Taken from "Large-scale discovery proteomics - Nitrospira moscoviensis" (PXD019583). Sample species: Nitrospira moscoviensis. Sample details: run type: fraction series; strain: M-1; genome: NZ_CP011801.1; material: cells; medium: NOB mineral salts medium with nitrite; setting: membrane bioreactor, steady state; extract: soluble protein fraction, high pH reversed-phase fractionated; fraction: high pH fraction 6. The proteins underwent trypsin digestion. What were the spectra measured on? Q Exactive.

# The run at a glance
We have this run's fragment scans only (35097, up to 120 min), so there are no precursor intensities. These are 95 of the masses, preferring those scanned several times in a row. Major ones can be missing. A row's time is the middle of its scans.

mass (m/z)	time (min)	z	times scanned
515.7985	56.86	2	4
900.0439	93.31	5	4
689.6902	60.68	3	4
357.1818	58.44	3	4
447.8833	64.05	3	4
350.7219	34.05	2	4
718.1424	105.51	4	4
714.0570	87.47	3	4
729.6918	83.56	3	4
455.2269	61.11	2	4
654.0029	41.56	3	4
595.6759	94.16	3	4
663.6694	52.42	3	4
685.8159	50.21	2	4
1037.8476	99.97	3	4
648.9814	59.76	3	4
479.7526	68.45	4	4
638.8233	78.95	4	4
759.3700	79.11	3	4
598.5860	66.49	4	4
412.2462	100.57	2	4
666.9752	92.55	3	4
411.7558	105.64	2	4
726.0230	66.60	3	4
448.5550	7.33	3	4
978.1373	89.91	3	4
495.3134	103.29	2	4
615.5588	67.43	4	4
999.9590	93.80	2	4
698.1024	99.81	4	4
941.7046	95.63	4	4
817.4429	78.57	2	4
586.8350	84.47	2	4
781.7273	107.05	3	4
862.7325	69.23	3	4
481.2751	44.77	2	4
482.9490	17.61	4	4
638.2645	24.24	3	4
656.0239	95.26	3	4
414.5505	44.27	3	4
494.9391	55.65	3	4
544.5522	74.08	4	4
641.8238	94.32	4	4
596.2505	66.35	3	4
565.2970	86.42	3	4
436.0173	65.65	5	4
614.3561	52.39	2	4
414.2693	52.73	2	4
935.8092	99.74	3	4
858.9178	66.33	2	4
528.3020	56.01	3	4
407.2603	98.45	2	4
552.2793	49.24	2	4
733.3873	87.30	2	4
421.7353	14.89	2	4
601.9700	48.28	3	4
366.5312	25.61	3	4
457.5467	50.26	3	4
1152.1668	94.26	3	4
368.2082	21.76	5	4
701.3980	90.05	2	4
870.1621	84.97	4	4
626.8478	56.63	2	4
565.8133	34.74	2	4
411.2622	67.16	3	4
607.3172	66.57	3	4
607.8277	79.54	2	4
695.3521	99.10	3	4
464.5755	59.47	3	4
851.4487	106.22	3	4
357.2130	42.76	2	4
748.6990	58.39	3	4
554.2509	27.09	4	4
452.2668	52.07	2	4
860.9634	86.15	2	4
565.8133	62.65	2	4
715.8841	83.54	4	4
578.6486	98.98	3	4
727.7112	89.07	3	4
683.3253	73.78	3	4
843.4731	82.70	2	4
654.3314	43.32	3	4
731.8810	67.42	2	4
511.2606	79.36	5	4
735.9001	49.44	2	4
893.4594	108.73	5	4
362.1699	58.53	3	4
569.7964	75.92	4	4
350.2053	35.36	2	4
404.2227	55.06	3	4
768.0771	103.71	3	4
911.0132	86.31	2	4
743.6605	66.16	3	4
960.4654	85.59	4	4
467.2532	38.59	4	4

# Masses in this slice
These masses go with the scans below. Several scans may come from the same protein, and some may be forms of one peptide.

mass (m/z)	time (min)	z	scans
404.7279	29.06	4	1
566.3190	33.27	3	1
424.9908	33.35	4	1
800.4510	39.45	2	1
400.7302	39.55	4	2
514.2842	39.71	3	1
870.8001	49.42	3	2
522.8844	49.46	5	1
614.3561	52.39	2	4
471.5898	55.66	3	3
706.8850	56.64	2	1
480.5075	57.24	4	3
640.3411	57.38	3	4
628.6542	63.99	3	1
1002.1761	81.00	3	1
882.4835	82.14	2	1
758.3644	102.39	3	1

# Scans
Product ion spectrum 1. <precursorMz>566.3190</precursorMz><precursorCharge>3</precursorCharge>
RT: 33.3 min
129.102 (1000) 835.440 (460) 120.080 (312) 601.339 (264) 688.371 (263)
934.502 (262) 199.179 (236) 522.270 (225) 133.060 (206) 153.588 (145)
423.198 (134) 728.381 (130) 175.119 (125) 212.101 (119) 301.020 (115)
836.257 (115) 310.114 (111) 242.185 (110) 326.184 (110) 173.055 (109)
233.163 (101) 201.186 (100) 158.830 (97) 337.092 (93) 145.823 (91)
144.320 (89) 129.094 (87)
Match: LKVGDHLVFSPSNKR (confidence 0.90)
Protein: sulfate adenylyltransferase (cysNC, A0A0K2G723)
Peak identities:
129.102 (1000) [?] 835.440 (460) [y7] 120.080 (312) [imm(F)] 601.339 (264) [y5] 688.371 (263) [y6]
934.502 (262) [y8] 199.179 (236) [?] 522.270 (225) [?] 133.060 (206) [?] 153.588 (145) [?]
423.198 (134) [internal GDHL] 728.381 (130) [y13++] 175.119 (125) [y1] 212.101 (119) [?] 301.020 (115) [?]
836.257 (115) [?] 310.114 (111) [internal GDH] 242.185 (110) [b2] 326.184 (110) [?] 173.055 (109) [?]
233.163 (101) [?] 201.186 (100) [?] 158.830 (97) [?] 337.092 (93) [?] 145.823 (91) [?]
144.320 (89) [?] 129.094 (87) [?]

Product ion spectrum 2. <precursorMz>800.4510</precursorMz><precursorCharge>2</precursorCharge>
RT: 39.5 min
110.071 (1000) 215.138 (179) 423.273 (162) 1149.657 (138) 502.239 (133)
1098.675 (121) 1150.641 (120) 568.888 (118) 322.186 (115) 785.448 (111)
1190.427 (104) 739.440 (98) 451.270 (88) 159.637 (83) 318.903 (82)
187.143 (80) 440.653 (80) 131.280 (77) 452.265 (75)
Match: TLVHPAPVIAVHMSK (confidence 0.90)
Protein: sulfate adenylyltransferase (cysNC, A0A0K2G723)
Peak identities:
110.071 (1000) [imm(H)] 215.138 (179) [b2] 423.273 (162) [a4] 1149.657 (138) [y11] 502.239 (133) [y4]
1098.675 (121) [b11] 1150.641 (120) [?] 568.888 (118) [?] 322.186 (115) [?] 785.448 (111) [y7]
1190.427 (104) [?] 739.440 (98) [?] 451.270 (88) [b4] 159.637 (83) [?] 318.903 (82) [?]
187.143 (80) [a2] 440.653 (80) [?] 131.280 (77) [?] 452.265 (75) [?]

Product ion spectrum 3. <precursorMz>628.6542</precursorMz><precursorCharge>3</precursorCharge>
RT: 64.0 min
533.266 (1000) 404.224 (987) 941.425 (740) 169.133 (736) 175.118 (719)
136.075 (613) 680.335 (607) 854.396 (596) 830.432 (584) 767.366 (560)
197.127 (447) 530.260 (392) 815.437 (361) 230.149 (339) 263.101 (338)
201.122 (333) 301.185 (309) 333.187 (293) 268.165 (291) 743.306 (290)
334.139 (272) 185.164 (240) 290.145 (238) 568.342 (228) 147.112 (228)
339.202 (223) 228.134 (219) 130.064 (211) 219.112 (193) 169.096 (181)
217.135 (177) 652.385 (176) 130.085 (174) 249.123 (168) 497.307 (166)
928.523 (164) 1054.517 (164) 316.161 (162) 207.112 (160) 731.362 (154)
Match: TKAPVAFDLSSSFEATGR (confidence 0.99)
Protein: sulfate adenylyltransferase (cysNC, A0A0K2G723)
Peak identities:
533.266 (1000) [y5] 404.224 (987) [y4] 941.425 (740) [y9] 169.133 (736) [internal PV-CO] 175.118 (719) [y1]
136.075 (613) [?] 680.335 (607) [y6] 854.396 (596) [y8] 830.432 (584) [b8] 767.366 (560) [y7]
197.127 (447) [internal PV] 530.260 (392) [internal PVAFD] 815.437 (361) [?] 230.149 (339) [b2] 263.101 (338) [internal FD]
201.122 (333) [internal LS] 301.185 (309) [b3] 333.187 (293) [y3] 268.165 (291) [internal APV] 743.306 (290) [?]
334.139 (272) [internal AFD] 185.164 (240) [?] 290.145 (238) [?] 568.342 (228) [b6] 147.112 (228) [?]
339.202 (223) [internal APVA] 228.134 (219) [?] 130.064 (211) [?] 219.112 (193) [internal AF] 169.096 (181) [internal AP]
217.135 (177) [?] 652.385 (176) [?] 130.085 (174) [?] 249.123 (168) [?] 497.307 (166) [b5]
928.523 (164) [?] 1054.517 (164) [y10] 316.161 (162) [y3-NH3] 207.112 (160) [?] 731.362 (154) [?]

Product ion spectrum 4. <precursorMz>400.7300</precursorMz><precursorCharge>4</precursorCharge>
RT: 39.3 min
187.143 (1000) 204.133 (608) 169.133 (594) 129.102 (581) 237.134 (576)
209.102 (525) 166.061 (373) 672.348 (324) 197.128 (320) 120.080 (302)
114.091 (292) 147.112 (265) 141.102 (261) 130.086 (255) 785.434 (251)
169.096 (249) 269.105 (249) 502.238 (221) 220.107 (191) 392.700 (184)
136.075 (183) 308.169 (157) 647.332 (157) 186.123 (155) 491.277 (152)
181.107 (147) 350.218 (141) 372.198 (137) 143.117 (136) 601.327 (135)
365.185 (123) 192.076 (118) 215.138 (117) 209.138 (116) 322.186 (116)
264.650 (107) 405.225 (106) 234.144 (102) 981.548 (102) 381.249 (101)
Same neutral mass as scan 2, at another charge and at about the same time. Recurring here: scan 2's b2, y4 and y7.
Match: TLVHPAPVIAVHMSK (confidence 0.99)
Protein: sulfate adenylyltransferase (cysNC, A0A0K2G723)
Peak identities:
187.143 (1000) [a2] 204.133 (608) [?] 169.133 (594) [?] 129.102 (581) [y1-H2O] 237.134 (576) [?]
209.102 (525) [?] 166.061 (373) [?] 672.348 (324) [y6] 197.128 (320) [b2-H2O] 120.080 (302) [?]
114.091 (292) [?] 147.112 (265) [y1] 141.102 (261) [?] 130.086 (255) [y1-NH3] 785.434 (251) [y7]
169.096 (249) [?] 269.105 (249) [?] 502.238 (221) [y4] 220.107 (191) [?] 392.700 (184) [?]
136.075 (183) [?] 308.169 (157) [internal AVH] 647.332 (157) [?] 186.123 (155) [?] 491.277 (152) [y9++]
181.107 (147) [?] 350.218 (141) [internal LVH] 372.198 (137) [?] 143.117 (136) [?] 601.327 (135) [?]
365.185 (123) [y3] 192.076 (118) [?] 215.138 (117) [b2] 209.138 (116) [?] 322.186 (116) [?]
264.650 (107) [?] 405.225 (106) [internal VHPA] 234.144 (102) [y2] 981.548 (102) [y9] 381.249 (101) [internal APVI]

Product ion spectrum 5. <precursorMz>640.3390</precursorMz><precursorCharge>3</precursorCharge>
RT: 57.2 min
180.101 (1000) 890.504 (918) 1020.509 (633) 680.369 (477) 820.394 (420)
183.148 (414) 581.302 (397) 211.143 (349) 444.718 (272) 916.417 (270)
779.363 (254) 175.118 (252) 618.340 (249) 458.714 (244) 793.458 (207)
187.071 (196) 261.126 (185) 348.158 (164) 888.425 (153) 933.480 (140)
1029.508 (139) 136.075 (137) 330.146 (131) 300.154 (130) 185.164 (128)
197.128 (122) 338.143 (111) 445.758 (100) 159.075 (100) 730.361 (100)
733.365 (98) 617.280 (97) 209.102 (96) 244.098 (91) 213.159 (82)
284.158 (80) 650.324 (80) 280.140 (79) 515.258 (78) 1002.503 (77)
Match: GEIAAHAEHLPLVSTAFR (confidence 0.99)
Protein: sulfate adenylyltransferase (cysNC, A0A0K2G723)
Peak identities:
180.101 (1000) [?] 890.504 (918) [y8] 1020.509 (633) [?] 680.369 (477) [y6] 820.394 (420) [?]
183.148 (414) [internal LP-CO] 581.302 (397) [y5] 211.143 (349) [internal LP] 444.718 (272) [?] 916.417 (270) [b9]
779.363 (254) [b8] 175.118 (252) [y1] 618.340 (249) [?] 458.714 (244) [b9++] 793.458 (207) [y7]
187.071 (196) [b2] 261.126 (185) [?] 348.158 (164) [?] 888.425 (153) [a9] 933.480 (140) [?]
1029.508 (139) [b10] 136.075 (137) [?] 330.146 (131) [?] 300.154 (130) [b3] 185.164 (128) [internal LV-CO]
197.128 (122) [?] 338.143 (111) [internal HAE] 445.758 (100) [y8++] 159.075 (100) [a2] 730.361 (100) [?]
733.365 (98) [?] 617.280 (97) [?] 209.102 (96) [internal AH] 244.098 (91) [?] 213.159 (82) [internal LV]
284.158 (80) [?] 650.324 (80) [b7] 280.140 (79) [internal AAH] 515.258 (78) [b10++] 1002.503 (77) [?]

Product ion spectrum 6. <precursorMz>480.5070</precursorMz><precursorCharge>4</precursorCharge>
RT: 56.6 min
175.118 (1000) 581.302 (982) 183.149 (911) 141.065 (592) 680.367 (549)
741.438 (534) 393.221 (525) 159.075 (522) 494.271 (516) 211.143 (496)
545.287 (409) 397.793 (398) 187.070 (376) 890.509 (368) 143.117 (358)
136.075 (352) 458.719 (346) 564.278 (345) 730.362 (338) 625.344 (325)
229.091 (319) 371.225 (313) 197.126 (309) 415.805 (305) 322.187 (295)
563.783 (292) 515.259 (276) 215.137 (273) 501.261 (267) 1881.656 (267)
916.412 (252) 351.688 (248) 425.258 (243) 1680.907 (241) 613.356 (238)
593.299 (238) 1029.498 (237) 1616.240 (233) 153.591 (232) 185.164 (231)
Same neutral mass as scan 5, in a different charge state. The peaks in common include that scan's b9, b9++, b10, b10++, y1, y5, y6 and y8.
Match: GEIAAHAEHLPLVSTAFR (confidence 0.99)
Protein: sulfate adenylyltransferase (cysNC, A0A0K2G723)
Peak identities:
175.118 (1000) [y1] 581.302 (982) [y5] 183.149 (911) [internal LP-CO] 141.065 (592) [?] 680.367 (549) [y6]
741.438 (534) [?] 393.221 (525) [y3] 159.075 (522) [a2] 494.271 (516) [y4] 211.143 (496) [internal LP]
545.287 (409) [?] 397.793 (398) [?] 187.070 (376) [b2] 890.509 (368) [y8] 143.117 (358) [?]
136.075 (352) [?] 458.719 (346) [b9++] 564.278 (345) [y5-NH3] 730.362 (338) [?] 625.344 (325) [?]
229.091 (319) [?] 371.225 (313) [?] 197.126 (309) [?] 415.805 (305) [?] 322.187 (295) [y2]
563.783 (292) [b11++] 515.259 (276) [b10++] 215.137 (273) [?] 501.261 (267) [?] 1881.656 (267) [?]
916.412 (252) [b9] 351.688 (248) [?] 425.258 (243) [?] 1680.907 (241) [?] 613.356 (238) [?]
593.299 (238) [?] 1029.498 (237) [b10] 1616.240 (233) [?] 153.591 (232) [?] 185.164 (231) [?]

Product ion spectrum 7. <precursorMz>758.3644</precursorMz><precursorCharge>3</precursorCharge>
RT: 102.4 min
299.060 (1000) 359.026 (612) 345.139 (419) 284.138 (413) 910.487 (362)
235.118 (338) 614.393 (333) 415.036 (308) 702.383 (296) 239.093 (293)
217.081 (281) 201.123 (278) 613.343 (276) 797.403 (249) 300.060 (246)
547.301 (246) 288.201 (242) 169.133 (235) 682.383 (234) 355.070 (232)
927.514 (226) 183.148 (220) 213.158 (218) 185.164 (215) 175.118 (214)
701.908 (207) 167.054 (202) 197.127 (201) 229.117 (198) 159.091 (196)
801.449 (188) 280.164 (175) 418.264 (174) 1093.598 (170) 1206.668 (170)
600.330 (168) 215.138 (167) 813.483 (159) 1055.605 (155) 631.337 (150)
Match: SEQMPWYSGPTVLDTLSSFK (confidence 0.90)
Protein: sulfate adenylyltransferase (cysNC, A0A0K2G723)
Peak identities:
299.060 (1000) [?] 359.026 (612) [?] 345.139 (419) [b3] 284.138 (413) [?] 910.487 (362) [y8]
235.118 (338) [?] 614.393 (333) [?] 415.036 (308) [?] 702.383 (296) [?] 239.093 (293) [?]
217.081 (281) [b2] 201.123 (278) [?] 613.343 (276) [?] 797.403 (249) [y7] 300.060 (246) [?]
547.301 (246) [y10-NH3++] 288.201 (242) [?] 169.133 (235) [?] 682.383 (234) [y6] 355.070 (232) [?]
927.514 (226) [?] 183.148 (220) [?] 213.158 (218) [?] 185.164 (215) [?] 175.118 (214) [?]
701.908 (207) [?] 167.054 (202) [?] 197.127 (201) [?] 229.117 (198) [?] 159.091 (196) [imm(W)]
801.449 (188) [?] 280.164 (175) [?] 418.264 (174) [?] 1093.598 (170) [?] 1206.668 (170) [?]
600.330 (168) [?] 215.138 (167) [?] 813.483 (159) [?] 1055.605 (155) [?] 631.337 (150) [?]

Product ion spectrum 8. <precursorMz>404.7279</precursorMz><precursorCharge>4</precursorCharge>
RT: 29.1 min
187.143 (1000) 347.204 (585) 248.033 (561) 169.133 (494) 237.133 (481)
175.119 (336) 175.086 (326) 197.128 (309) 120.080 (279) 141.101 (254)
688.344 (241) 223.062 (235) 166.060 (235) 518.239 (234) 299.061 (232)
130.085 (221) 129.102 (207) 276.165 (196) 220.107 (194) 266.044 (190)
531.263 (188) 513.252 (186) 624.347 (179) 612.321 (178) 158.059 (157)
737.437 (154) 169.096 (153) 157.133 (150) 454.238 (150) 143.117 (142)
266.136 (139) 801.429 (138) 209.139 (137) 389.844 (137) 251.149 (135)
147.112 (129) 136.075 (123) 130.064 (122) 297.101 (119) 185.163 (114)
Compared with scan 4, the neutral mass is about 15.99 Da heavier. Shared peaks include scan 4's y1. Shifted by that mass: scan 4's y4 to 518.239, y6 to 688.344, y7 to 801.429.
Match: TLVHPAPVIAVHM[+15.9949]SK (confidence 0.90)
Protein: sulfate adenylyltransferase (cysNC, A0A0K2G723)
Peak identities:
187.143 (1000) [a2] 347.204 (585) [?] 248.033 (561) [?] 169.133 (494) [?] 237.133 (481) [?]
175.119 (336) [?] 175.086 (326) [?] 197.128 (309) [b2-H2O] 120.080 (279) [?] 141.101 (254) [?]
688.344 (241) [y6] 223.062 (235) [?] 166.060 (235) [?] 518.239 (234) [y4] 299.061 (232) [?]
130.085 (221) [y1-NH3] 129.102 (207) [y1-H2O] 276.165 (196) [?] 220.107 (194) [?] 266.044 (190) [?]
531.263 (188) [?] 513.252 (186) [?] 624.347 (179) [y6-CH4SO] 612.321 (178) [?] 158.059 (157) [?]
737.437 (154) [?] 169.096 (153) [?] 157.133 (150) [?] 454.238 (150) [y4-CH4SO] 143.117 (142) [?]
266.136 (139) [?] 801.429 (138) [y7] 209.139 (137) [?] 389.844 (137) [?] 251.149 (135) [?]
147.112 (129) [y1] 136.075 (123) [?] 130.064 (122) [?] 297.101 (119) [?] 185.163 (114) [?]

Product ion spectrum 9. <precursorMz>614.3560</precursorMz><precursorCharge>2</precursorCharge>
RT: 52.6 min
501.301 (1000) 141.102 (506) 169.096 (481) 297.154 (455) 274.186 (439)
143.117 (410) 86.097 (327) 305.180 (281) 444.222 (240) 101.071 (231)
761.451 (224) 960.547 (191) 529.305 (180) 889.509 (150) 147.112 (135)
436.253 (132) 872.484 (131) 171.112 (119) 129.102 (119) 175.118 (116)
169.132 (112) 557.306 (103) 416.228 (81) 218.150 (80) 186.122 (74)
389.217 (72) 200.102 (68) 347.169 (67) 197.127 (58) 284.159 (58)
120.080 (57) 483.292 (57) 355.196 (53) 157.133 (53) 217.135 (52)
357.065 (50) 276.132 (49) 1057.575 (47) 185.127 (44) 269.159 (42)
Match: AVPAQFIPVSAK (confidence 0.99)
Protein: sulfate adenylyltransferase (cysNC, A0A0K2G723)
Peak identities:
501.301 (1000) [y5] 141.102 (506) [internal PA-CO] 169.096 (481) [internal PA] 297.154 (455) [internal PAQ] 274.186 (439) [?]
143.117 (410) [a2] 86.097 (327) [imm(L/I)] 305.180 (281) [y3] 444.222 (240) [internal PAQF] 101.071 (231) [imm(Q)]
761.451 (224) [y7] 960.547 (191) [y9] 529.305 (180) [y10++] 889.509 (150) [y8] 147.112 (135) [y1]
436.253 (132) [y8-H2O++] 872.484 (131) [y8-NH3] 171.112 (119) [b2] 129.102 (119) [y1-H2O] 175.118 (116) [?]
169.132 (112) [internal VP-CO] 557.306 (103) [internal PAQFI] 416.228 (81) [?] 218.150 (80) [y2] 186.122 (74) [?]
389.217 (72) [internal QFI] 200.102 (68) [internal AQ] 347.169 (67) [internal AQF] 197.127 (58) [internal VP] 284.159 (58) [internal PVS]
120.080 (57) [imm(F)] 483.292 (57) [y5-H2O] 355.196 (53) [internal PVSA] 157.133 (53) [?] 217.135 (52) [?]
357.065 (50) [?] 276.132 (49) [internal QF] 1057.575 (47) [?] 185.127 (44) [?] 269.159 (42) [?]

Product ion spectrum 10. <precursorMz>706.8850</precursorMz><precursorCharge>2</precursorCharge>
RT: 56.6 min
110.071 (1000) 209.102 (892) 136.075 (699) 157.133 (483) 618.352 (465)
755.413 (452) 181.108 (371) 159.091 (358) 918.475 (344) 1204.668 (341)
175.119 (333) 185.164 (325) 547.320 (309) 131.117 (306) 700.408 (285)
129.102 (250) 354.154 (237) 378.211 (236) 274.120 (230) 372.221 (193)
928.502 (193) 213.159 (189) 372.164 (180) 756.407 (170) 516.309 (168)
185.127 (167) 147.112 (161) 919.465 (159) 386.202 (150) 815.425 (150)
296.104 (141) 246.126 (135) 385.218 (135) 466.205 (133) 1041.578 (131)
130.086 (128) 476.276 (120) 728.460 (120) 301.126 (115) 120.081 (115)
Match: HAYLLDGQNLLR (confidence 0.90)
Protein: sulfate adenylyltransferase (cysNC, A0A0K2G723)
Peak identities:
110.071 (1000) [imm(H)] 209.102 (892) [b2] 136.075 (699) [imm(Y)] 157.133 (483) [?] 618.352 (465) [?]
755.413 (452) [?] 181.108 (371) [a2] 159.091 (358) [?] 918.475 (344) [?] 1204.668 (341) [y10]
175.119 (333) [y1] 185.164 (325) [?] 547.320 (309) [?] 131.117 (306) [?] 700.408 (285) [y6]
129.102 (250) [?] 354.154 (237) [b3-H2O] 378.211 (236) [?] 274.120 (230) [?] 372.221 (193) [?]
928.502 (193) [?] 213.159 (189) [?] 372.164 (180) [b3] 756.407 (170) [?] 516.309 (168) [?]
185.127 (167) [?] 147.112 (161) [?] 919.465 (159) [?] 386.202 (150) [?] 815.425 (150) [y7]
296.104 (141) [?] 246.126 (135) [?] 385.218 (135) [?] 466.205 (133) [?] 1041.578 (131) [?]
130.086 (128) [?] 476.276 (120) [?] 728.460 (120) [?] 301.126 (115) [?] 120.081 (115) [?]

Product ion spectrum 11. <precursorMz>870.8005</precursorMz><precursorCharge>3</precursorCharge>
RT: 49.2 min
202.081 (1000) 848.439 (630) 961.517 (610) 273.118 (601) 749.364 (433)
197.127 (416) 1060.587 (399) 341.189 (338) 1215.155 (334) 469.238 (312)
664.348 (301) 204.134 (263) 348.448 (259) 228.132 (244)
Match: SNAPVVSKPSENLNIVIVGHVDHGK (confidence 0.90)
Protein: sulfate adenylyltransferase (cysNC, A0A0K2G723)
Peak identities:
202.081 (1000) [b2] 848.439 (630) [y8] 961.517 (610) [y9] 273.118 (601) [b3] 749.364 (433) [y7]
197.127 (416) [internal PV] 1060.587 (399) [y10] 341.189 (338) [y3] 1215.155 (334) [?] 469.238 (312) [b5]
664.348 (301) [?] 204.134 (263) [y2] 348.448 (259) [?] 228.132 (244) [internal NL]

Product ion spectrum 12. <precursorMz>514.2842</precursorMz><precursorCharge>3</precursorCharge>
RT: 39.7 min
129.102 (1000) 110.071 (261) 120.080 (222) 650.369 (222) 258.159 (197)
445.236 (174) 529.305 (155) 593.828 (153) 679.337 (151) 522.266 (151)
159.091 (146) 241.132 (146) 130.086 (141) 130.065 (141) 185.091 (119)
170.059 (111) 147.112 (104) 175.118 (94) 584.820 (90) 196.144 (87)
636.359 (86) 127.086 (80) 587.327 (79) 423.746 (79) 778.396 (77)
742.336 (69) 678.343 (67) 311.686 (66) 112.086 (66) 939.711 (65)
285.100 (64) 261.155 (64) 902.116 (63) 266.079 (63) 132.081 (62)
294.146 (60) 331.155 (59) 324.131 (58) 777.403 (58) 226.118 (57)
Against scan 1, this peptide measures about 156.10 Da lighter. Moved by the same mass: that scan's y5 to 445.236 (y4 here), y7 to 679.337 (y6 here), y8 to 778.396 (y7 here).
Match: LKVGDHLVFSPSNK (confidence 0.90)
Protein: sulfate adenylyltransferase (cysNC, A0A0K2G723)
Peak identities:
129.102 (1000) [y1-H2O] 110.071 (261) [imm(H)] 120.080 (222) [imm(F)] 650.369 (222) [b6] 258.159 (197) [?]
445.236 (174) [y4] 529.305 (155) [?] 593.828 (153) [?] 679.337 (151) [y6] 522.266 (151) [?]
159.091 (146) [?] 241.132 (146) [?] 130.086 (141) [y1-NH3] 130.065 (141) [?] 185.091 (119) [?]
170.059 (111) [?] 147.112 (104) [y1] 175.118 (94) [?] 584.820 (90) [?] 196.144 (87) [?]
636.359 (86) [?] 127.086 (80) [?] 587.327 (79) [?] 423.746 (79) [?] 778.396 (77) [y7]
742.336 (69) [?] 678.343 (67) [?] 311.686 (66) [?] 112.086 (66) [?] 939.711 (65) [?]
285.100 (64) [?] 261.155 (64) [y2] 902.116 (63) [?] 266.079 (63) [?] 132.081 (62) [?]
294.146 (60) [?] 331.155 (59) [y3-NH3] 324.131 (58) [?] 777.403 (58) [?] 226.118 (57) [?]

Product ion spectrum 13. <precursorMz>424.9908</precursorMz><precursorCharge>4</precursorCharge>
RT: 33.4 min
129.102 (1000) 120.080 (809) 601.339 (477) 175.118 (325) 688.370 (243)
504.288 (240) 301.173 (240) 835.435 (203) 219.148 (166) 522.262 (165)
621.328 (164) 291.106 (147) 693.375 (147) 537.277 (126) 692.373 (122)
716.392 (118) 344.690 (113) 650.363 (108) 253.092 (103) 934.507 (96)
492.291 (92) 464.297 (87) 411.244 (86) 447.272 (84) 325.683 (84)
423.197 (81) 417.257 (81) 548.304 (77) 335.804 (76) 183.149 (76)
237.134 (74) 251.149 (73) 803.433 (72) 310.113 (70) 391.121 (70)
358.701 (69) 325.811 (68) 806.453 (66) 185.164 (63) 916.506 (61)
The same neutral mass as scan 1, in a different charge state and at about the same time. Recurring here: that scan's y1, y5, y6, y7 and y8.
Match: LKVGDHLVFSPSNKR (confidence 0.99)
Protein: sulfate adenylyltransferase (cysNC, A0A0K2G723)
Peak identities:
129.102 (1000) [?] 120.080 (809) [imm(F)] 601.339 (477) [y5] 175.118 (325) [y1] 688.370 (243) [y6]
504.288 (240) [y4] 301.173 (240) [y5++] 835.435 (203) [y7] 219.148 (166) [?] 522.262 (165) [?]
621.328 (164) [?] 291.106 (147) [?] 693.375 (147) [?] 537.277 (126) [?] 692.373 (122) [?]
716.392 (118) [?] 344.690 (113) [y6++] 650.363 (108) [b6] 253.092 (103) [internal DH] 934.507 (96) [y8]
492.291 (92) [?] 464.297 (87) [?] 411.244 (86) [?] 447.272 (84) [?] 325.683 (84) [b6++]
423.197 (81) [internal GDHL] 417.257 (81) [y3] 548.304 (77) [?] 335.804 (76) [?] 183.149 (76) [?]
237.134 (74) [?] 251.149 (73) [internal HL] 803.433 (72) [?] 310.113 (70) [internal GDH] 391.121 (70) [?]
358.701 (69) [?] 325.811 (68) [?] 806.453 (66) [?] 185.164 (63) [?] 916.506 (61) [y8-H2O]

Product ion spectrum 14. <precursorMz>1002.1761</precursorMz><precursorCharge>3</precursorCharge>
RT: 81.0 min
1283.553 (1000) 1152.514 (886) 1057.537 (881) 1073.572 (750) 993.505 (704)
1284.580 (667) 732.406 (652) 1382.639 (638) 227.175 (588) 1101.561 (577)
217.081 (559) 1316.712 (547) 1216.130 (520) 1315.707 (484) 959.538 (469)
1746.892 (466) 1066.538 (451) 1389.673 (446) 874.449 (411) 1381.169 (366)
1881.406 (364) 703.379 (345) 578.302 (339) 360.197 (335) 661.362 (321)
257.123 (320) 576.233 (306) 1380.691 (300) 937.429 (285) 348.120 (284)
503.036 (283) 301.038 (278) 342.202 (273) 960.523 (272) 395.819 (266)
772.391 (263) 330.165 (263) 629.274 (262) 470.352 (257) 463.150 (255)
Match: IIDTMDLAQQQGSSTVNKNQVAELMLR isolated at M+1 (confidence 0.80)
Protein: sulfate adenylyltransferase (cysNC, A0A0K2G723), if the peptide is right
Peak identities:
1283.553 (1000) [?] 1152.514 (886) [?] 1057.537 (881) [y19-NH3++] 1073.572 (750) [y9] 993.505 (704) [y18-NH3++]
1284.580 (667) [?] 732.406 (652) [y6] 1382.639 (638) [?] 227.175 (588) [b2] 1101.561 (577) [y20++]
217.081 (559) [?] 1316.712 (547) [y11 13C] 1216.130 (520) [?] 1315.707 (484) [y11] 959.538 (469) [y8]
1746.892 (466) [y16] 1066.538 (451) [?] 1389.673 (446) [?] 874.449 (411) [?] 1381.169 (366) [?]
1881.406 (364) [?] 703.379 (345) [?] 578.302 (339) [?] 360.197 (335) [?] 661.362 (321) [y5]
257.123 (320) [?] 576.233 (306) [?] 1380.691 (300) [y25-NH3++] 937.429 (285) [?] 348.120 (284) [internal DTM]
503.036 (283) [?] 301.038 (278) [?] 342.202 (273) [b3] 960.523 (272) [?] 395.819 (266) [?]
772.391 (263) [?] 330.165 (263) [internal IDT] 629.274 (262) [?] 470.352 (257) [?] 463.150 (255) [internal DTMD]

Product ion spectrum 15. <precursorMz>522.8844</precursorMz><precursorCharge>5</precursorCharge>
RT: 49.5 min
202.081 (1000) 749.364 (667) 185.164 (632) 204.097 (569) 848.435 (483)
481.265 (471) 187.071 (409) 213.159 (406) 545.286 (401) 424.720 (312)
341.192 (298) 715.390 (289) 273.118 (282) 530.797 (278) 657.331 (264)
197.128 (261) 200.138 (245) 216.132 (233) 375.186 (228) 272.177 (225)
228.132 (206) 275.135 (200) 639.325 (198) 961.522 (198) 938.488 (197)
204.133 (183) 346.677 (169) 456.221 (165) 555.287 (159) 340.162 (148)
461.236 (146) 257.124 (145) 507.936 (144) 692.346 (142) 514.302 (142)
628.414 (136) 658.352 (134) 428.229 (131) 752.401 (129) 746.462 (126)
Same neutral mass as scan 11, in a different charge state and at about the same time. Recurring here: that scan's b2, b3, y2, y3, y7, y8 and y9.
Match: SNAPVVSKPSENLNIVIVGHVDHGK (confidence 0.90)
Protein: sulfate adenylyltransferase (cysNC, A0A0K2G723)
Peak identities:
202.081 (1000) [b2] 749.364 (667) [y7] 185.164 (632) [internal IV-CO] 204.097 (569) [?] 848.435 (483) [y8]
481.265 (471) [y9++] 187.071 (409) [?] 213.159 (406) [internal IV] 545.286 (401) [?] 424.720 (312) [y8++]
341.192 (298) [y3] 715.390 (289) [?] 273.118 (282) [b3] 530.797 (278) [y10++] 657.331 (264) [?]
197.128 (261) [internal PV] 200.138 (245) [internal NL-CO] 216.132 (233) [internal SK] 375.186 (228) [y7++] 272.177 (225) [?]
228.132 (206) [internal NL] 275.135 (200) [?] 639.325 (198) [?] 961.522 (198) [y9] 938.488 (197) [?]
204.133 (183) [y2] 346.677 (169) [y6++] 456.221 (165) [y4] 555.287 (159) [y5] 340.162 (148) [?]
461.236 (146) [?] 257.124 (145) [?] 507.936 (144) [?] 692.346 (142) [y6] 514.302 (142) [?]
628.414 (136) [?] 658.352 (134) [?] 428.229 (131) [?] 752.401 (129) [?] 746.462 (126) [?]

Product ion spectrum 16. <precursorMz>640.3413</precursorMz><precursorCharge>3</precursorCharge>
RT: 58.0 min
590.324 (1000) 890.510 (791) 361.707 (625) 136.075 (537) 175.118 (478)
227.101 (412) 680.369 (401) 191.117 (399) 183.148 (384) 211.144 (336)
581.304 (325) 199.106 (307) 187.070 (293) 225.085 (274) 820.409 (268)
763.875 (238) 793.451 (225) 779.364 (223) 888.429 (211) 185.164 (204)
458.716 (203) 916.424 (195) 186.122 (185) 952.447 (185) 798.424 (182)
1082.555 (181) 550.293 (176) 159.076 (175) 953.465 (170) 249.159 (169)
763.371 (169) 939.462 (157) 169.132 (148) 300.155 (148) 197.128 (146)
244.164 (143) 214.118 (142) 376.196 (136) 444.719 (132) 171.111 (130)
Same neutral mass as scan 6, at another charge. Shared peaks include that scan's b2, b9, b9++, y1, y5, y6 and y8.
Match: GEIAAHAEHLPLVSTAFR (confidence 0.99)
Protein: sulfate adenylyltransferase (cysNC, A0A0K2G723)
Peak identities:
590.324 (1000) [?] 890.510 (791) [y8] 361.707 (625) [?] 136.075 (537) [?] 175.118 (478) [y1]
227.101 (412) [?] 680.369 (401) [y6] 191.117 (399) [?] 183.148 (384) [?] 211.144 (336) [?]
581.304 (325) [y5] 199.106 (307) [?] 187.070 (293) [b2] 225.085 (274) [?] 820.409 (268) [?]
763.875 (238) [?] 793.451 (225) [y7] 779.364 (223) [b8] 888.429 (211) [a9] 185.164 (204) [?]
458.716 (203) [b9++] 916.424 (195) [b9] 186.122 (185) [?] 952.447 (185) [?] 798.424 (182) [?]
1082.555 (181) [?] 550.293 (176) [?] 159.076 (175) [a2] 953.465 (170) [?] 249.159 (169) [?]
763.371 (169) [?] 939.462 (157) [?] 169.132 (148) [?] 300.155 (148) [b3] 197.128 (146) [?]
244.164 (143) [?] 214.118 (142) [?] 376.196 (136) [y3-NH3] 444.719 (132) [?] 171.111 (130) [?]

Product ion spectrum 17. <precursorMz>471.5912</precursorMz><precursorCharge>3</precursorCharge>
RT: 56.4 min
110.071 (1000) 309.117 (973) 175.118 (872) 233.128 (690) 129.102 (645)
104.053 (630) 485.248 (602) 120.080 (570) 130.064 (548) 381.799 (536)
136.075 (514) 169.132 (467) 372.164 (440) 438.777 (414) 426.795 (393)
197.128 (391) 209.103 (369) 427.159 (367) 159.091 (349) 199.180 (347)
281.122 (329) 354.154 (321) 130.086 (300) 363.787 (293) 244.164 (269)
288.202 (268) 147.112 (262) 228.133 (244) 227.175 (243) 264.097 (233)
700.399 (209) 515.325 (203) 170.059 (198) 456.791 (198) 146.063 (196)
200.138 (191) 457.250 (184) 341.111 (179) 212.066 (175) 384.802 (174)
The same neutral mass as scan 10, in a different charge state and at about the same time. Recurring here: that scan's b2, b3, y1 and y6.
Match: HAYLLDGQNLLR (confidence 0.99)
Protein: sulfate adenylyltransferase (cysNC, A0A0K2G723)
Peak identities:
110.071 (1000) [imm(H)] 309.117 (973) [?] 175.118 (872) [y1] 233.128 (690) [?] 129.102 (645) [?]
104.053 (630) [?] 485.248 (602) [b4] 120.080 (570) [?] 130.064 (548) [?] 381.799 (536) [?]
136.075 (514) [imm(Y)] 169.132 (467) [?] 372.164 (440) [b3] 438.777 (414) [?] 426.795 (393) [?]
197.128 (391) [?] 209.103 (369) [b2] 427.159 (367) [?] 159.091 (349) [?] 199.180 (347) [?]
281.122 (329) [?] 354.154 (321) [b3-H2O] 130.086 (300) [?] 363.787 (293) [?] 244.164 (269) [?]
288.202 (268) [y2] 147.112 (262) [?] 228.133 (244) [?] 227.175 (243) [?] 264.097 (233) [?]
700.399 (209) [y6] 515.325 (203) [y4] 170.059 (198) [?] 456.791 (198) [?] 146.063 (196) [?]
200.138 (191) [?] 457.250 (184) [a4] 341.111 (179) [?] 212.066 (175) [?] 384.802 (174) [?]

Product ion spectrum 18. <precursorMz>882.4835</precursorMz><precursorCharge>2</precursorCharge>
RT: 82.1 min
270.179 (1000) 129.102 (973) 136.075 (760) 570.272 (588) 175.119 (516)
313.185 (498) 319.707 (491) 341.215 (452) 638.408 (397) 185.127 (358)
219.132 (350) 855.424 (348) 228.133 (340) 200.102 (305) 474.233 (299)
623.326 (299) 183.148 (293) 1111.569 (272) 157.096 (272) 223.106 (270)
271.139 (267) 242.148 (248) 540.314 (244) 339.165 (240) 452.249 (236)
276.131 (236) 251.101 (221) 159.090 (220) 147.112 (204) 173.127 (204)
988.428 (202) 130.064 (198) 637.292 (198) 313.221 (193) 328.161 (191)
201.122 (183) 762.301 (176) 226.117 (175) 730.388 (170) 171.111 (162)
Match: GVLAQAIGAKPTFQYSI (confidence 0.90)
Protein: sulfate adenylyltransferase (cysNC, A0A0K2G723)
Peak identities:
270.179 (1000) [b3] 129.102 (973) [a2] 136.075 (760) [imm(Y)] 570.272 (588) [?] 175.119 (516) [?]
313.185 (498) [internal LAQ] 319.707 (491) [?] 341.215 (452) [b4] 638.408 (397) [?] 185.127 (358) [?]
219.132 (350) [y2] 855.424 (348) [y7] 228.133 (340) [?] 200.102 (305) [?] 474.233 (299) [internal PTFQ]
623.326 (299) [?] 183.148 (293) [?] 1111.569 (272) [y10] 157.096 (272) [b2] 223.106 (270) [?]
271.139 (267) [internal AQA] 242.148 (248) [internal AIG] 540.314 (244) [b6] 339.165 (240) [?] 452.249 (236) [b5-NH3]
276.131 (236) [?] 251.101 (221) [?] 159.090 (220) [?] 147.112 (204) [?] 173.127 (204) [?]
988.428 (202) [?] 130.064 (198) [?] 637.292 (198) [internal PTFQY] 313.221 (193) [a4] 328.161 (191) [?]
201.122 (183) [y2-H2O] 762.301 (176) [?] 226.117 (175) [?] 730.388 (170) [?] 171.111 (162) [?]

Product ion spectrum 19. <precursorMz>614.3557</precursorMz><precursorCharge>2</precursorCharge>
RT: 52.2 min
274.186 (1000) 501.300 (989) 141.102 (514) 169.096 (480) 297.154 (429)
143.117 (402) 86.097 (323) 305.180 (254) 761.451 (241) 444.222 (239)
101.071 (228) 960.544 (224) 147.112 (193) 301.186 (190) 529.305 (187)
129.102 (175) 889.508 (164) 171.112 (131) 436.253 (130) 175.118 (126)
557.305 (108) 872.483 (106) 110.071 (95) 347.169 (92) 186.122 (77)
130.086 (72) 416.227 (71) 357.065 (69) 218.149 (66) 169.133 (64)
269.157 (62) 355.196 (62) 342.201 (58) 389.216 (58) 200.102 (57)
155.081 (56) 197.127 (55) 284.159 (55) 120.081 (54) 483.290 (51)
Same precursor as scan 9 and at about the same time. The peaks in common include that scan's y1, y2, y3, y5, y7, y8, y9 and y10++.
Match: AVPAQFIPVSAK (confidence 0.99)
Protein: sulfate adenylyltransferase (cysNC, A0A0K2G723)
Peak identities:
274.186 (1000) [?] 501.300 (989) [y5] 141.102 (514) [internal PA-CO] 169.096 (480) [internal PA] 297.154 (429) [internal PAQ]
143.117 (402) [a2] 86.097 (323) [imm(L/I)] 305.180 (254) [y3] 761.451 (241) [y7] 444.222 (239) [internal PAQF]
101.071 (228) [imm(Q)] 960.544 (224) [y9] 147.112 (193) [y1] 301.186 (190) [?] 529.305 (187) [y10++]
129.102 (175) [y1-H2O] 889.508 (164) [y8] 171.112 (131) [b2] 436.253 (130) [y8-H2O++] 175.118 (126) [?]
557.305 (108) [internal PAQFI] 872.483 (106) [y8-NH3] 110.071 (95) [?] 347.169 (92) [internal AQF] 186.122 (77) [?]
130.086 (72) [y1-NH3] 416.227 (71) [?] 357.065 (69) [?] 218.149 (66) [y2] 169.133 (64) [internal VP-CO]
269.157 (62) [?] 355.196 (62) [internal PVSA] 342.201 (58) [?] 389.216 (58) [internal QFI] 200.102 (57) [internal AQ]
155.081 (56) [?] 197.127 (55) [internal VP] 284.159 (55) [internal PVS] 120.081 (54) [imm(F)] 483.290 (51) [y5-H2O]

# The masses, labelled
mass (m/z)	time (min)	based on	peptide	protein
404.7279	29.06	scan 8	TLVHPAPVIAVHM[+15.9949]SK	cysNC
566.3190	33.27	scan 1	LKVGDHLVFSPSNKR	cysNC
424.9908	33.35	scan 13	LKVGDHLVFSPSNKR	cysNC
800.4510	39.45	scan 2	TLVHPAPVIAVHMSK	cysNC
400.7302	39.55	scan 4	TLVHPAPVIAVHMSK	cysNC
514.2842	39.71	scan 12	LKVGDHLVFSPSNK	cysNC
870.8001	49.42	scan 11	SNAPVVSKPSENLNIVIVGHVDHGK	cysNC
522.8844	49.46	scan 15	SNAPVVSKPSENLNIVIVGHVDHGK	cysNC
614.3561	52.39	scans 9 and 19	AVPAQFIPVSAK	cysNC
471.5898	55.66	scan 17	HAYLLDGQNLLR	cysNC
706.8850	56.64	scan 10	HAYLLDGQNLLR	cysNC
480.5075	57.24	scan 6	GEIAAHAEHLPLVSTAFR	cysNC
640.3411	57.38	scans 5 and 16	GEIAAHAEHLPLVSTAFR	cysNC
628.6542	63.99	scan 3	TKAPVAFDLSSSFEATGR	cysNC
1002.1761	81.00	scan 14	IIDTMDLAQQQGSSTVNKNQVAELMLR isolated at M+1 (uncertain)	cysNC, if the peptide is right
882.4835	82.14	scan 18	GVLAQAIGAKPTFQYSI	cysNC
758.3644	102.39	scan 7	SEQMPWYSGPTVLDTLSSFK	cysNC

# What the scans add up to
- Scans 1, 2, 3, 4, 5, 6, 7, 8, 9, 10, 11, 12, 13, 15, 16, 17, 18 and 19: 10 peptides of sulfate adenylyltransferase (cysNC, A0A0K2G723). These scans cover residues 2-26, 179-190, 199-218, 253-267, 304-321, 384-401, 486-497, 552-566 and 600-616 of its 616 residues. Scan 14 may belong here too.